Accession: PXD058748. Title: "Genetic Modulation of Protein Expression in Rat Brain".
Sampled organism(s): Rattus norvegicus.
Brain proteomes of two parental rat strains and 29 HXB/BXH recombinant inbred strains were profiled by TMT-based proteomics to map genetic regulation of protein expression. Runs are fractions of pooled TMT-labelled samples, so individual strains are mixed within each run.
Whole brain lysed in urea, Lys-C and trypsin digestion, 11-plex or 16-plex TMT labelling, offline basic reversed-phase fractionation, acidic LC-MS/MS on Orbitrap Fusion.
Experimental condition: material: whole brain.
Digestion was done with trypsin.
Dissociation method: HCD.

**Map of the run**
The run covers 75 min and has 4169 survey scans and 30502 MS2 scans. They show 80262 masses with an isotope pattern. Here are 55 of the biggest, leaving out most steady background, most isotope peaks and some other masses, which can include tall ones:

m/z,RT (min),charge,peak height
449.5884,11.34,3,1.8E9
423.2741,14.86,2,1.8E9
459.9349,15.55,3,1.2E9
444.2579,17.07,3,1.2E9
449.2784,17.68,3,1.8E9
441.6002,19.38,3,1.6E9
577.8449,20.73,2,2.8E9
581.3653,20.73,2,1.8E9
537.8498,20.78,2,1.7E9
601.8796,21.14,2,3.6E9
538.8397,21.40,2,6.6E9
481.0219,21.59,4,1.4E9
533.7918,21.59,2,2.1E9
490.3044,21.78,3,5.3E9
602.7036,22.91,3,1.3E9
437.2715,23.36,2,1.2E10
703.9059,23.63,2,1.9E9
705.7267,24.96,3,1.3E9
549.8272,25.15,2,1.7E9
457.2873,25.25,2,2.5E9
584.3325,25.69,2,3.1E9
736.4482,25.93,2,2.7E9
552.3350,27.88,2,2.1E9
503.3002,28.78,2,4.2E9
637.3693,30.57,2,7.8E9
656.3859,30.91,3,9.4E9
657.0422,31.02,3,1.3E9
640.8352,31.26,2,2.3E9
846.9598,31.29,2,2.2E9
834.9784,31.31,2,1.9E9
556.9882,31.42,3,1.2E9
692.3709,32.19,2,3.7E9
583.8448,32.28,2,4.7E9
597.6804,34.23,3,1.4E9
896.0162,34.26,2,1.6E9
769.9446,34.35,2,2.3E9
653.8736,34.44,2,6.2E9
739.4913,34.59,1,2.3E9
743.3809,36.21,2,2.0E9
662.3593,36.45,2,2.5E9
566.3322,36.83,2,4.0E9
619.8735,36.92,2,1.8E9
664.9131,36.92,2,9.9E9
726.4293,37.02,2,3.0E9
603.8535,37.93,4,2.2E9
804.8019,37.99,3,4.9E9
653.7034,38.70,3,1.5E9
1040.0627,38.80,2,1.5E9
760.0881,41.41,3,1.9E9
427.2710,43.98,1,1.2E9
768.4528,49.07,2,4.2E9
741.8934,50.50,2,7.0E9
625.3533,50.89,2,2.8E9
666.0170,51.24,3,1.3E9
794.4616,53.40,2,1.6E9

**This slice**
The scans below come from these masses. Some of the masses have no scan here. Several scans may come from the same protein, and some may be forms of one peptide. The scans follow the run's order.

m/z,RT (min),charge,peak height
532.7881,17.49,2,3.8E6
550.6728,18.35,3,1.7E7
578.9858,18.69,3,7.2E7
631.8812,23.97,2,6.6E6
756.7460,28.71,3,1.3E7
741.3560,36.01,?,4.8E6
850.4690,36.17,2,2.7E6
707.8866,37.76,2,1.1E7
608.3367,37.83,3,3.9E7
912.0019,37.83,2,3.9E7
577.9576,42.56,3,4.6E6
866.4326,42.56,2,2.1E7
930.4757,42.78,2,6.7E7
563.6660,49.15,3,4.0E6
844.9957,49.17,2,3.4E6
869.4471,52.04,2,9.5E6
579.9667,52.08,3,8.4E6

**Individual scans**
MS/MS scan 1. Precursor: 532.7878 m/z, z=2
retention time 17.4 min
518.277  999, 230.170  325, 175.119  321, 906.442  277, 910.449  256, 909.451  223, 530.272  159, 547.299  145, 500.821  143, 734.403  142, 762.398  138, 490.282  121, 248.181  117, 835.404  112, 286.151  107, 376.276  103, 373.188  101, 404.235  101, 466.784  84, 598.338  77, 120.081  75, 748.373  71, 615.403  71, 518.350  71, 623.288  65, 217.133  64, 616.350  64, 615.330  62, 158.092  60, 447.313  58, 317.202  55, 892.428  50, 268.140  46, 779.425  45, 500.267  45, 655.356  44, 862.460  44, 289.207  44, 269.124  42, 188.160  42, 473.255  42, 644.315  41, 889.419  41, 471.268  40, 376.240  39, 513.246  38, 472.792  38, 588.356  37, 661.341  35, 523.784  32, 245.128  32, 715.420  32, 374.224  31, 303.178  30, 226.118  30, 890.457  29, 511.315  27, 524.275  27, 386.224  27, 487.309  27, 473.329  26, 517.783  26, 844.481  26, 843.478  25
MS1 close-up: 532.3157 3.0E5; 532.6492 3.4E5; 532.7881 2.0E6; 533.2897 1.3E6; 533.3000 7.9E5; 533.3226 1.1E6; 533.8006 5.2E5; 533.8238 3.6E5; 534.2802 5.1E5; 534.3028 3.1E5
Fragment assignments: [(120.081, "imm. F"), (158.092, "y1-NH3"), (175.119, "y1"), (217.133, "int(PF-CO)"), (230.170, "whole tag"), (245.128, "int(PF)"), (286.151, "y2-NH3"), (289.207, "a1"), (303.178, "y2"), (317.202, "b1"), (373.188, "int(PFQ)"), (376.240, "a2"), (386.224, "b2-H2O"), (404.235, "b2"), (490.282, "a3"), (500.267, "b3-H2O"), (518.277, "b3"), (523.784, "precursor-H2O²⁺"), (524.275, "precursor-NH3²⁺"), (530.272, "y4-NH3"), (547.299, "y4"), (615.330, "b4"), (644.315, "y5-NH3"), (661.341, "y5"), (734.403, "a5"), (748.373, "y6"), (762.398, "b5"), (862.460, "a6"), (890.457, "b6")]
Match: [TMT6plex]-SSNPFQR
Chance of being right: 99%
From: Cytochrome c oxidase copper chaperone COX11 (Cox11, D3ZNJ0)

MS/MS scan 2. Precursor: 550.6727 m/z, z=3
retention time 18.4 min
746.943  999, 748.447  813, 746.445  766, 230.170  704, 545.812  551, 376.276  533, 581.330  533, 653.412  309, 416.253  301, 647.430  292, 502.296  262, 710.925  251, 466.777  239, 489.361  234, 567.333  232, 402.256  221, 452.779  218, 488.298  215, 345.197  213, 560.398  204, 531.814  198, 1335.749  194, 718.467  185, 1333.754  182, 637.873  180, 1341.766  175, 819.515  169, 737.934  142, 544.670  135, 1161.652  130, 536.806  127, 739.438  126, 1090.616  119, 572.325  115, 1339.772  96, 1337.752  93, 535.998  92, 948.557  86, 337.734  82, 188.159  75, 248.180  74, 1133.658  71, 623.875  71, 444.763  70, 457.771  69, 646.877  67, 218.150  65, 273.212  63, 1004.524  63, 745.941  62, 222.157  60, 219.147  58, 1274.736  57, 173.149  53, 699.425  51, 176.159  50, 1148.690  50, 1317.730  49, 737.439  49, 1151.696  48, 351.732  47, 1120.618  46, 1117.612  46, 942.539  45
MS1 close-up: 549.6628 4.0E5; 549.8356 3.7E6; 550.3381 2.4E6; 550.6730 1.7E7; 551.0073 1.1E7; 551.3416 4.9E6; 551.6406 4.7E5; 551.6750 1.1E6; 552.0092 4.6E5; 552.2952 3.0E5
Fragment assignments: [(230.170, "whole tag"), (345.197, "b1"), (351.732, "b2²⁺"), (376.276, "y1"), (416.253, "b3²⁺"), (457.771, "b4-H2O²⁺"), (466.777, "b4²⁺"), (489.361, "y2"), (502.296, "b5²⁺"), (536.806, "b6-H2O²⁺"), (544.670, "precursor-H2O³⁺"), (545.812, "b6²⁺"), (560.398, "y3"), (572.325, "b7-H2O²⁺"), (581.330, "b7²⁺"), (637.873, "b8²⁺"), (647.430, "y4"), (653.412, "y8²⁺"), (718.467, "y5"), (819.515, "y6"), (948.557, "y7"), (1090.616, "b6"), (1133.658, "a7"), (1161.652, "b7"), (1274.736, "b8")]
Match: [TMT6plex]-DK[TMT6plex]ETASAIK[TMT6plex]
Chance of being right: 99%
From: Hyccin PI4KA lipid kinase complex subunit 2 (Hycc2, A0ABK0LQQ4)

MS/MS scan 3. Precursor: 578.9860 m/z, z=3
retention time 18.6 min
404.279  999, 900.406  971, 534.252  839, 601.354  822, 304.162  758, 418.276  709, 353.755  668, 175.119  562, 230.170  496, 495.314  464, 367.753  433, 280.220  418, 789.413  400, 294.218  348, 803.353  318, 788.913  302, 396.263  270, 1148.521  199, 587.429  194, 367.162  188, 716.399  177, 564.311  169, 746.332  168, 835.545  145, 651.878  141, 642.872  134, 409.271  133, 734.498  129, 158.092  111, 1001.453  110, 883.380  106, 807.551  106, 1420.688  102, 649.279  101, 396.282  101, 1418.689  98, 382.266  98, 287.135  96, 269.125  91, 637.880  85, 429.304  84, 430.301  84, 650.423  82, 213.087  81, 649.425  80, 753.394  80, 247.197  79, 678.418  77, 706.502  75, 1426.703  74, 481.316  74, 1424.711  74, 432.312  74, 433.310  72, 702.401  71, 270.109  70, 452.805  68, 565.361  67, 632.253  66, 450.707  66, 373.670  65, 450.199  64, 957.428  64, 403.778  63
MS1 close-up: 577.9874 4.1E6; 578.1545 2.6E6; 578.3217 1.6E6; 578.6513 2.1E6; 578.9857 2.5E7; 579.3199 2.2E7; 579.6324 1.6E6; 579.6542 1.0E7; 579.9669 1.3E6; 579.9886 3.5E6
Fragment assignments: [(158.092, "y1-NH3"), (175.119, "y1"), (213.087, "int(PD)"), (230.170, "whole tag"), (270.109, "int(GPD)"), (287.135, "y2-NH3"), (294.218, "b1²⁺"), (304.162, "y2"), (367.162, "int(PGPD)"), (367.753, "b2²⁺"), (373.670, "y6²⁺"), (409.271, "b3-H2O²⁺"), (418.276, "b3²⁺"), (450.707, "y8²⁺"), (495.314, "b5²⁺"), (534.252, "y4"), (587.429, "b1"), (601.354, "b7²⁺"), (632.253, "y5-NH3"), (642.872, "b8-H2O²⁺"), (649.279, "y5"), (651.878, "b8²⁺"), (706.502, "a2"), (716.399, "b9²⁺"), (734.498, "b2"), (746.332, "y6"), (803.353, "y7"), (807.551, "a3"), (835.545, "b3"), (883.380, "y8-NH3"), (900.406, "y8"), (1001.453, "y9"), (1148.521, "y10")]
Match: [TMT6plex]-K[TMT6plex]FTPGPDTEER
Chance of being right: 99%
From: Thiamine-triphosphatase (Thtpa, Q8CGV7)

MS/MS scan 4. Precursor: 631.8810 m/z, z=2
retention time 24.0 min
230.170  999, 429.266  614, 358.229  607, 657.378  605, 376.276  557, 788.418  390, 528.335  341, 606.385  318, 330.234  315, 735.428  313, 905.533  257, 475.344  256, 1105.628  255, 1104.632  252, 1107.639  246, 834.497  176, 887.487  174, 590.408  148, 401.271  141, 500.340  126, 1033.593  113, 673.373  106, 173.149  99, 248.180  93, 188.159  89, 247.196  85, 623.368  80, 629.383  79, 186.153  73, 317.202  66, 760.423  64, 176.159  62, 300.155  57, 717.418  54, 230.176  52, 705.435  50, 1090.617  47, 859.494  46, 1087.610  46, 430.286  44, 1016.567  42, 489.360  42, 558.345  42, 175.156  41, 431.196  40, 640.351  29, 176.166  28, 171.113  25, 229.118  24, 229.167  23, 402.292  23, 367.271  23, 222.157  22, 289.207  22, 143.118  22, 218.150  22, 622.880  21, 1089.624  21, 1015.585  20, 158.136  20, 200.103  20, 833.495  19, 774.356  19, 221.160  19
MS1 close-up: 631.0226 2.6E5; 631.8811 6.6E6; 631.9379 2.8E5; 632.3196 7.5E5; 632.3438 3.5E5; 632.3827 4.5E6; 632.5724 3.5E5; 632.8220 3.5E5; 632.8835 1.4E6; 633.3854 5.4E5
Fragment assignments: [(143.118, "int(AV-CO)"), (171.113, "int(AV)"), (229.118, "int(VE)"), (230.170, "whole tag"), (300.155, "int(AVE)"), (330.234, "a1"), (358.229, "b1"), (376.276, "y1"), (401.271, "a2"), (429.266, "b2"), (431.196, "int(AVEM)"), (475.344, "y2"), (500.340, "a3"), (528.335, "b3"), (606.385, "y3"), (622.880, "precursor-H2O²⁺"), (623.368, "precursor-NH3²⁺"), (629.383, "a4"), (640.351, "b4-NH3"), (657.378, "b4"), (717.418, "y4-H2O"), (735.428, "y4"), (760.423, "a5"), (788.418, "b5"), (834.497, "y5"), (859.494, "a6"), (887.487, "b6"), (905.533, "y6")]
Match: [TMT6plex]-QAVEMVK[TMT6plex]
Chance of being right: 99%
From: Heat shock 70 kDa protein 13 (Hspa13, O35162)

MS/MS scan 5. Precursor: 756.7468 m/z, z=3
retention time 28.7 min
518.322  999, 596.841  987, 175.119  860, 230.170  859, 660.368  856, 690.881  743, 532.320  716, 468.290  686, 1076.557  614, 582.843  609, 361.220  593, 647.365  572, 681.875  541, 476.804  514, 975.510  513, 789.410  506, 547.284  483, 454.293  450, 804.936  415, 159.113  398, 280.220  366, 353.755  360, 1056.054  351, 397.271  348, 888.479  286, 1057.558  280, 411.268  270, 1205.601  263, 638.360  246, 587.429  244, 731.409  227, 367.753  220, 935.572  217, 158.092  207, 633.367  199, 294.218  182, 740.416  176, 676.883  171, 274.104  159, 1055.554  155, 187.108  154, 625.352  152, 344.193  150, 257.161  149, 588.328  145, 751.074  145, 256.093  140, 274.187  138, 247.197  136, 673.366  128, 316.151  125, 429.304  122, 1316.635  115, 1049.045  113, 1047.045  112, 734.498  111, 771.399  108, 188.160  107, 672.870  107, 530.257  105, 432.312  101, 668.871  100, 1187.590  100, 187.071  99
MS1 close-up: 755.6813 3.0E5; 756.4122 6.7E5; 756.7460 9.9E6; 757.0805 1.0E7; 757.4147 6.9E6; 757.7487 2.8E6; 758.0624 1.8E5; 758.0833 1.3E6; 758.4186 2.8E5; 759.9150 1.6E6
Fragment assignments: [(158.092, "y1-NH3"), (159.113, "int(SV-CO)"), (175.119, "y1"), (187.071, "int(GE)"), (187.108, "int(SV)"), (230.170, "whole tag"), (256.093, "int(GES-H2O)"), (257.161, "y2-NH3"), (274.104, "int(GES)"), (274.187, "y2"), (294.218, "b1²⁺"), (316.151, "int(SVE)"), (344.193, "y3-NH3"), (361.220, "y3"), (367.753, "b2²⁺"), (411.268, "b3²⁺"), (468.290, "b4²⁺"), (530.257, "y5-NH3"), (532.320, "b5²⁺"), (547.284, "y5"), (587.429, "b1"), (588.328, "b6-NH3²⁺"), (596.841, "b6²⁺"), (638.360, "b7-H2O²⁺"), (647.365, "b7²⁺"), (660.368, "y6"), (681.875, "b8-H2O²⁺"), (690.881, "b8²⁺"), (731.409, "b9-H2O²⁺"), (734.498, "b2"), (740.416, "b9²⁺"), (751.074, "precursor-NH3³⁺"), (771.399, "y7-H2O"), (789.410, "y7"), (804.936, "b10²⁺"), (888.479, "y8"), (935.572, "b4"), (975.510, "y9"), (1076.557, "y10"), (1187.590, "y11-H2O"), (1205.601, "y11"), (1316.635, "y12-NH3")]
Match: [TMT6plex]-K[TMT6plex]FSNQETSVEIGESVR
Chance of being right: 99%
From: Ribose-phosphate pyrophosphokinase 2 (Prps2, P09330)

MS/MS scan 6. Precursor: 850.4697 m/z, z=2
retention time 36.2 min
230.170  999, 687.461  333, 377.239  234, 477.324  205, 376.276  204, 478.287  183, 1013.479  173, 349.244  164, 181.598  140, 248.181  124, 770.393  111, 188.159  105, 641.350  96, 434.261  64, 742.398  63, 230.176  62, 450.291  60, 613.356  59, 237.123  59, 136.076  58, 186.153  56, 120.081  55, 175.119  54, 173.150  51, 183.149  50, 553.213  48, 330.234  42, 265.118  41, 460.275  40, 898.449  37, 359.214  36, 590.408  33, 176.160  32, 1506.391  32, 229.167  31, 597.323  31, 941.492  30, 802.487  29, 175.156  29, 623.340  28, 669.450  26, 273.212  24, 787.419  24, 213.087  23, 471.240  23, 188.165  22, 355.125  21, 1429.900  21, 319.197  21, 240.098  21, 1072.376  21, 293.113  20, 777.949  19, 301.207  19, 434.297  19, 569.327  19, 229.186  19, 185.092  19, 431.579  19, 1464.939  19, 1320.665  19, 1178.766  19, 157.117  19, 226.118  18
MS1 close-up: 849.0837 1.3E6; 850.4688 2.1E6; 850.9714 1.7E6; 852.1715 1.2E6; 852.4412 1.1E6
Fragment assignments: [(120.081, "imm. F"), (136.076, "imm. Y"), (185.092, "int(DP-CO)"), (213.087, "int(DP)"), (230.170, "whole tag"), (237.123, "int(TY-CO)"), (265.118, "int(TY)"), (293.113, "int(YE)"), (349.244, "a1"), (376.276, "y1"), (377.239, "b1"), (450.291, "a2"), (460.275, "b2-H2O"), (477.324, "y2"), (478.287, "b2"), (590.408, "y3"), (613.356, "a3"), (623.340, "b3-H2O"), (641.350, "b3"), (669.450, "y4-H2O"), (687.461, "y4"), (742.398, "a4"), (770.393, "b4"), (802.487, "y5"), (898.449, "b5"), (1013.479, "b6")]
Match: [TMT6plex]-FTYEQDPITK[TMT6plex]
Chance of being right: 99%
From: Signal transducer and activator of transcription 1 (Stat1, A0A0G2JX93)

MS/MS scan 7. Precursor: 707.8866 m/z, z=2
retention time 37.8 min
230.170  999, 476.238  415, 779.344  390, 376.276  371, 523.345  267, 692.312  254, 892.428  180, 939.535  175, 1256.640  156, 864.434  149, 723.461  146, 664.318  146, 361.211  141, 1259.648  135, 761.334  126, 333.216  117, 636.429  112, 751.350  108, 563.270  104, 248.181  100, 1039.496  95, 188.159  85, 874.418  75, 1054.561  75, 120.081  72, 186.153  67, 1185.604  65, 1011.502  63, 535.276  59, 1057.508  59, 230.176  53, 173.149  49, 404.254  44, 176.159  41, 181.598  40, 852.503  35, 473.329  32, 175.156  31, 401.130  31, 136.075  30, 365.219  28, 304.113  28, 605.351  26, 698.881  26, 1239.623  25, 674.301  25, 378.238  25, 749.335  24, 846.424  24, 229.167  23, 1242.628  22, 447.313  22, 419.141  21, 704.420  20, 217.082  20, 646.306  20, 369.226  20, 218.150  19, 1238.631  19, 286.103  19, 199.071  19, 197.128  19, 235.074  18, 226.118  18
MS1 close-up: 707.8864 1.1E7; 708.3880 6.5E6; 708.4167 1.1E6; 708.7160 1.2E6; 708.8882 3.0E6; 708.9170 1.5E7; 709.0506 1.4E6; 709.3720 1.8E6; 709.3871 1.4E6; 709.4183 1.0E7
Fragment assignments: [(120.081, "imm. F"), (199.071, "int(SE-H2O)"), (217.082, "int(SE)"), (230.170, "whole tag"), (286.103, "int(SES-H2O)"), (304.113, "int(SES)"), (333.216, "a1"), (361.211, "b1"), (376.276, "y1"), (419.141, "int(DSES)"), (476.238, "b2"), (523.345, "y2"), (535.276, "a3"), (563.270, "b3"), (636.429, "y3"), (664.318, "a4"), (674.301, "b4-H2O"), (692.312, "b4"), (698.881, "precursor-H2O²⁺"), (723.461, "y4"), (751.350, "a5"), (761.334, "b5-H2O"), (779.344, "b5"), (852.503, "y5"), (864.434, "a6"), (874.418, "b6-H2O"), (892.428, "b6"), (939.535, "y6"), (1011.502, "a7"), (1039.496, "b7"), (1054.561, "y7")]
Match: [TMT6plex]-MDSESLFK[TMT6plex]
Chance of being right: 99%
From: Mannose-1-phosphate guanylyltransferase regulatory subunit alpha (Gmppa, Q5XIC1)

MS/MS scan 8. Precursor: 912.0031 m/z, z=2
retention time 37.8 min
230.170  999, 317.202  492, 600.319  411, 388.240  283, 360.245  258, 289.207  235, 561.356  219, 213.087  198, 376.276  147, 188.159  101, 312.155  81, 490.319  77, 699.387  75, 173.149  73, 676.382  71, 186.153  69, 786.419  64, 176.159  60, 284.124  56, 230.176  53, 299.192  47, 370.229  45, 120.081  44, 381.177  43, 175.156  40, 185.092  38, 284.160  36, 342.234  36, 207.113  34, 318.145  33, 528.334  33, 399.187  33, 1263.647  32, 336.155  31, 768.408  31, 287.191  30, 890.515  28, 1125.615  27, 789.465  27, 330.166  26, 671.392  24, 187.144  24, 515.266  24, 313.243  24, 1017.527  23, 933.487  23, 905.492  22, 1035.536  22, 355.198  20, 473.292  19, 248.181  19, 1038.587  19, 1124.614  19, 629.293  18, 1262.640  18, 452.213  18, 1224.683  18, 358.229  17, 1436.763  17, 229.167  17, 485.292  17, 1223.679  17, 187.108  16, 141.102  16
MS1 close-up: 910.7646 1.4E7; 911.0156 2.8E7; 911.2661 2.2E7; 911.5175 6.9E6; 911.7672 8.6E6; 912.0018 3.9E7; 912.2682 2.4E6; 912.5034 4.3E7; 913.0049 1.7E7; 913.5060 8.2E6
Fragment assignments: [(120.081, "imm. F"), (185.092, "int(PD-CO)"), (187.108, "int(VS)"), (213.087, "int(PD)"), (230.170, "whole tag"), (284.124, "int(APD)"), (289.207, "a1"), (312.155, "int(PDV)"), (317.202, "b1"), (318.145, "int(SFT-H2O)"), (330.166, "int(TID)"), (336.155, "int(SFT)"), (360.245, "a2"), (370.229, "b2-H2O"), (376.276, "y1"), (388.240, "b2"), (399.187, "int(PDVS)"), (473.292, "y2-NH3"), (485.292, "b3"), (490.319, "y2"), (561.356, "y3"), (600.319, "b4"), (671.392, "a5"), (676.382, "y4"), (699.387, "b5"), (768.408, "b6-H2O"), (786.419, "b6"), (789.465, "y5"), (890.515, "y6"), (905.492, "a7"), (933.487, "b7"), (1124.614, "y8"), (1223.679, "y9"), (1224.683, "y9 iso1"), (1262.640, "b10")]
Match: [TMT6plex]-SAPDVSFTIDANK[TMT6plex]
Chance of being right: 99%
From: Dystrobrevin (Dtna, A0ABK0LZA1)

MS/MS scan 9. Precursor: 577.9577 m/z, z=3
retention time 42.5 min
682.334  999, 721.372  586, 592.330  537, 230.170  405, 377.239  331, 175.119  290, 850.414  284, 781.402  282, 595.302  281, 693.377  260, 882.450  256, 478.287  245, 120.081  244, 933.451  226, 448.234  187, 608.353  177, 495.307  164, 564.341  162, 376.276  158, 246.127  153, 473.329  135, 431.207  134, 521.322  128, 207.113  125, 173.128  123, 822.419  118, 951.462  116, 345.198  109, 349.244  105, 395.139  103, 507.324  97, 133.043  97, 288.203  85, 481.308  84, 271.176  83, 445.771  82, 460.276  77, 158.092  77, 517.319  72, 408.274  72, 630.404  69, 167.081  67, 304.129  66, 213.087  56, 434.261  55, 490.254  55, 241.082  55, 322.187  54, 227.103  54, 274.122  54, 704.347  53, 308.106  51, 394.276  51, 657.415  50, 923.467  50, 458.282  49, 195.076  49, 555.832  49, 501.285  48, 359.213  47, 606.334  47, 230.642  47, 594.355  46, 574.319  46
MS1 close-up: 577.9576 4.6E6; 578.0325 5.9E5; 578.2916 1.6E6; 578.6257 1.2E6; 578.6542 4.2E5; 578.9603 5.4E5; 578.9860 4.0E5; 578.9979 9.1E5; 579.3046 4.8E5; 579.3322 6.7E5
Fragment assignments: [(120.081, "imm. F"), (133.043, "imm. C(cam)"), (158.092, "y1-NH3"), (175.119, "y1"), (230.170, "whole tag"), (246.127, "int(C[Carbamidomethyl]L-CO)"), (271.176, "y2-NH3"), (274.122, "int(C[Carbamidomethyl]L)"), (288.203, "y2"), (308.106, "int(FC[Carbamidomethyl])"), (349.244, "a1"), (377.239, "b1"), (395.139, "int(SFC[Carbamidomethyl])"), (431.207, "y3-NH3"), (448.234, "y3"), (460.276, "b2-H2O"), (478.287, "b2"), (574.319, "b3-H2O"), (592.330, "b3"), (595.302, "y4"), (682.334, "y5"), (693.377, "a4"), (704.347, "b4-NH3"), (721.372, "b4"), (781.402, "y6"), (822.419, "a5"), (850.414, "b5"), (882.450, "y7"), (923.467, "a6"), (933.451, "b6-H2O"), (951.462, "b6")]
Match: [TMT6plex]-FTNEETVSFC[Carbamidomethyl]LR
Chance of being right: 99%
From: Fam49b protein (Cyrib, B2GUZ9)

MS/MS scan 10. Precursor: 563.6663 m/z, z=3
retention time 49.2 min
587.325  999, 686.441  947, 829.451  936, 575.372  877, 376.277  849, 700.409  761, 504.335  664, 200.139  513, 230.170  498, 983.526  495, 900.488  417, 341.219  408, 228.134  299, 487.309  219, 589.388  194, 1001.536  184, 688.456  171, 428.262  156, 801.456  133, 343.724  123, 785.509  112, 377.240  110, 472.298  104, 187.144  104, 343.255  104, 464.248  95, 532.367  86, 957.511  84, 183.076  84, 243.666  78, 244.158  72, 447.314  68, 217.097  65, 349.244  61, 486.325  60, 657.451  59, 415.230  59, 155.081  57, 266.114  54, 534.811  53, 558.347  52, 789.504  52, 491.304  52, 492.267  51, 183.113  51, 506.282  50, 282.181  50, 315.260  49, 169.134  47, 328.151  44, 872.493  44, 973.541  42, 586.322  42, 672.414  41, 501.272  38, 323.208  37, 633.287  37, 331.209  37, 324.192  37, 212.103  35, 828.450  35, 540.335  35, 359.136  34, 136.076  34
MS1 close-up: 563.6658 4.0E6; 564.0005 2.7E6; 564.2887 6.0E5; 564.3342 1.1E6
Fragment assignments: [(230.170, "whole tag"), (244.158, "y2-NH3²⁺"), (315.260, "a1"), (343.255, "b1"), (376.277, "y1"), (472.298, "b2"), (486.325, "y2-H2O"), (487.309, "y2-NH3"), (504.335, "y2"), (558.347, "y3-NH3"), (575.372, "y3"), (587.325, "b3"), (672.414, "a4"), (688.456, "y4"), (700.409, "b4"), (789.504, "y5"), (801.456, "a5"), (829.451, "b5"), (872.493, "a6"), (900.488, "b6"), (973.541, "a7"), (983.526, "b7-H2O"), (1001.536, "b7")]
Match: [TMT6plex]-IEDLEATLAQK[TMT6plex]
Chance of being right: 99%
From: Janus kinase and microtubule interacting protein 2 (Jakmip2, A0A0G2JT21)

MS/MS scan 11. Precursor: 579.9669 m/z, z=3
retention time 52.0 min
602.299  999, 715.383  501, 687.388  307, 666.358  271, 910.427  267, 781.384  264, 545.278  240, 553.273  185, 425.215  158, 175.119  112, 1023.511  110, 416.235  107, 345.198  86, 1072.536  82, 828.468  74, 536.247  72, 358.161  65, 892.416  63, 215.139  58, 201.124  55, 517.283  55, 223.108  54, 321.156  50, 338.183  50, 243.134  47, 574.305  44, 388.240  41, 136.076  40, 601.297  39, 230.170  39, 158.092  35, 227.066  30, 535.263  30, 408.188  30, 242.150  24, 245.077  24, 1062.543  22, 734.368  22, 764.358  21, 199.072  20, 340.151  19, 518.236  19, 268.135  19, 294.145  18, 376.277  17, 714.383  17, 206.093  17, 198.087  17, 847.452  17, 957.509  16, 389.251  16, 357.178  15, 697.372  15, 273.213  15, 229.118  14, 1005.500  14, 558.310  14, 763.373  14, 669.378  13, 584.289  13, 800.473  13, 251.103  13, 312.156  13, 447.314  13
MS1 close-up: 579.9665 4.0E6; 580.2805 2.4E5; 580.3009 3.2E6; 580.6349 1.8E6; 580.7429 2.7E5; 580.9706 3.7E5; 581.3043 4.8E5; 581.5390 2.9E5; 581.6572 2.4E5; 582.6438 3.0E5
Fragment assignments: [(136.076, "imm. Y"), (158.092, "y1-NH3"), (175.119, "y1"), (201.124, "int(DL-CO)"), (215.139, "int(LE-CO)"), (223.108, "int(SY-CO)"), (227.066, "int(ED-H2O)"), (229.118, "int(DL)"), (230.170, "whole tag"), (242.150, "int(LQ)"), (243.134, "int(LE)"), (245.077, "int(ED)"), (251.103, "int(SY)"), (268.135, "y4-H2O²⁺"), (321.156, "y2-NH3"), (338.183, "y2"), (340.151, "int(LED-H2O)"), (345.198, "b1"), (357.178, "int(DLQ)"), (358.161, "int(LED)"), (388.240, "a2"), (408.188, "y3-NH3"), (416.235, "b2"), (425.215, "y3"), (517.283, "a3"), (535.263, "y4-H2O"), (536.247, "y4-NH3"), (545.278, "b3"), (553.273, "y4"), (574.305, "a4"), (584.289, "b4-H2O"), (602.299, "b4"), (666.358, "y5"), (687.388, "a5"), (697.372, "b5-H2O"), (715.383, "b5"), (763.373, "y6-H2O"), (764.358, "y6-NH3"), (781.384, "y6"), (800.473, "a6"), (828.468, "b6"), (892.416, "y7-H2O"), (910.427, "y7"), (957.509, "b7"), (1005.500, "y8-H2O"), (1023.511, "y8"), (1072.536, "b8")]
Match: [TMT6plex]-DAEGILEDLQSYR
Chance of being right: 99%
From: Fam49b protein (Cyrib, B2GUZ9)

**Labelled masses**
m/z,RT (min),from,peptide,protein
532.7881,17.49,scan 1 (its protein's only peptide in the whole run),[TMT6plex]-SSNPFQR,Cox11 (rests on one peptide)
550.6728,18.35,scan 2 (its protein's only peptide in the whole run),[TMT6plex]-DK[TMT6plex]ETASAIK[TMT6plex],Hycc2 (rests on one peptide)
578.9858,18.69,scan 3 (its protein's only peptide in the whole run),[TMT6plex]-K[TMT6plex]FTPGPDTEER,Thtpa (rests on one peptide)
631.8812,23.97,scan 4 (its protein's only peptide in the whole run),[TMT6plex]-QAVEMVK[TMT6plex],Hspa13 (rests on one peptide)
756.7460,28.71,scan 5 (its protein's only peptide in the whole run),[TMT6plex]-K[TMT6plex]FSNQETSVEIGESVR,Prps2 (rests on one peptide)
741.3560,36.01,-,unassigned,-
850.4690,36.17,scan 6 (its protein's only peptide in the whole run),[TMT6plex]-FTYEQDPITK[TMT6plex],Stat1 (rests on one peptide)
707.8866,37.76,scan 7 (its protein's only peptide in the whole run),[TMT6plex]-MDSESLFK[TMT6plex],Gmppa (rests on one peptide)
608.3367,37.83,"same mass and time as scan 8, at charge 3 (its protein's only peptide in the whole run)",[TMT6plex]-SAPDVSFTIDANK[TMT6plex],Dtna (rests on one peptide)
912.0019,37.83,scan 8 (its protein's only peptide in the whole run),[TMT6plex]-SAPDVSFTIDANK[TMT6plex],Dtna (rests on one peptide)
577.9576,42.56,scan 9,[TMT6plex]-FTNEETVSFC[Carbamidomethyl]LR,Cyrib
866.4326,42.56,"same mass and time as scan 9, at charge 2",[TMT6plex]-FTNEETVSFC[Carbamidomethyl]LR,Cyrib
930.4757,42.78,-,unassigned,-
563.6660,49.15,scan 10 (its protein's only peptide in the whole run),[TMT6plex]-IEDLEATLAQK[TMT6plex],Jakmip2 (rests on one peptide)
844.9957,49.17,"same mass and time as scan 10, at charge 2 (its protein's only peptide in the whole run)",[TMT6plex]-IEDLEATLAQK[TMT6plex],Jakmip2 (rests on one peptide)
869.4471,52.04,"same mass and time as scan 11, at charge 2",[TMT6plex]-DAEGILEDLQSYR,Cyrib
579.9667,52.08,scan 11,[TMT6plex]-DAEGILEDLQSYR,Cyrib

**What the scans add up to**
- Scans 9 and 11: 2 peptides of Fam49b protein (Cyrib, B2GUZ9). These scans cover residues 45-57 and 244-255 of its 324 residues.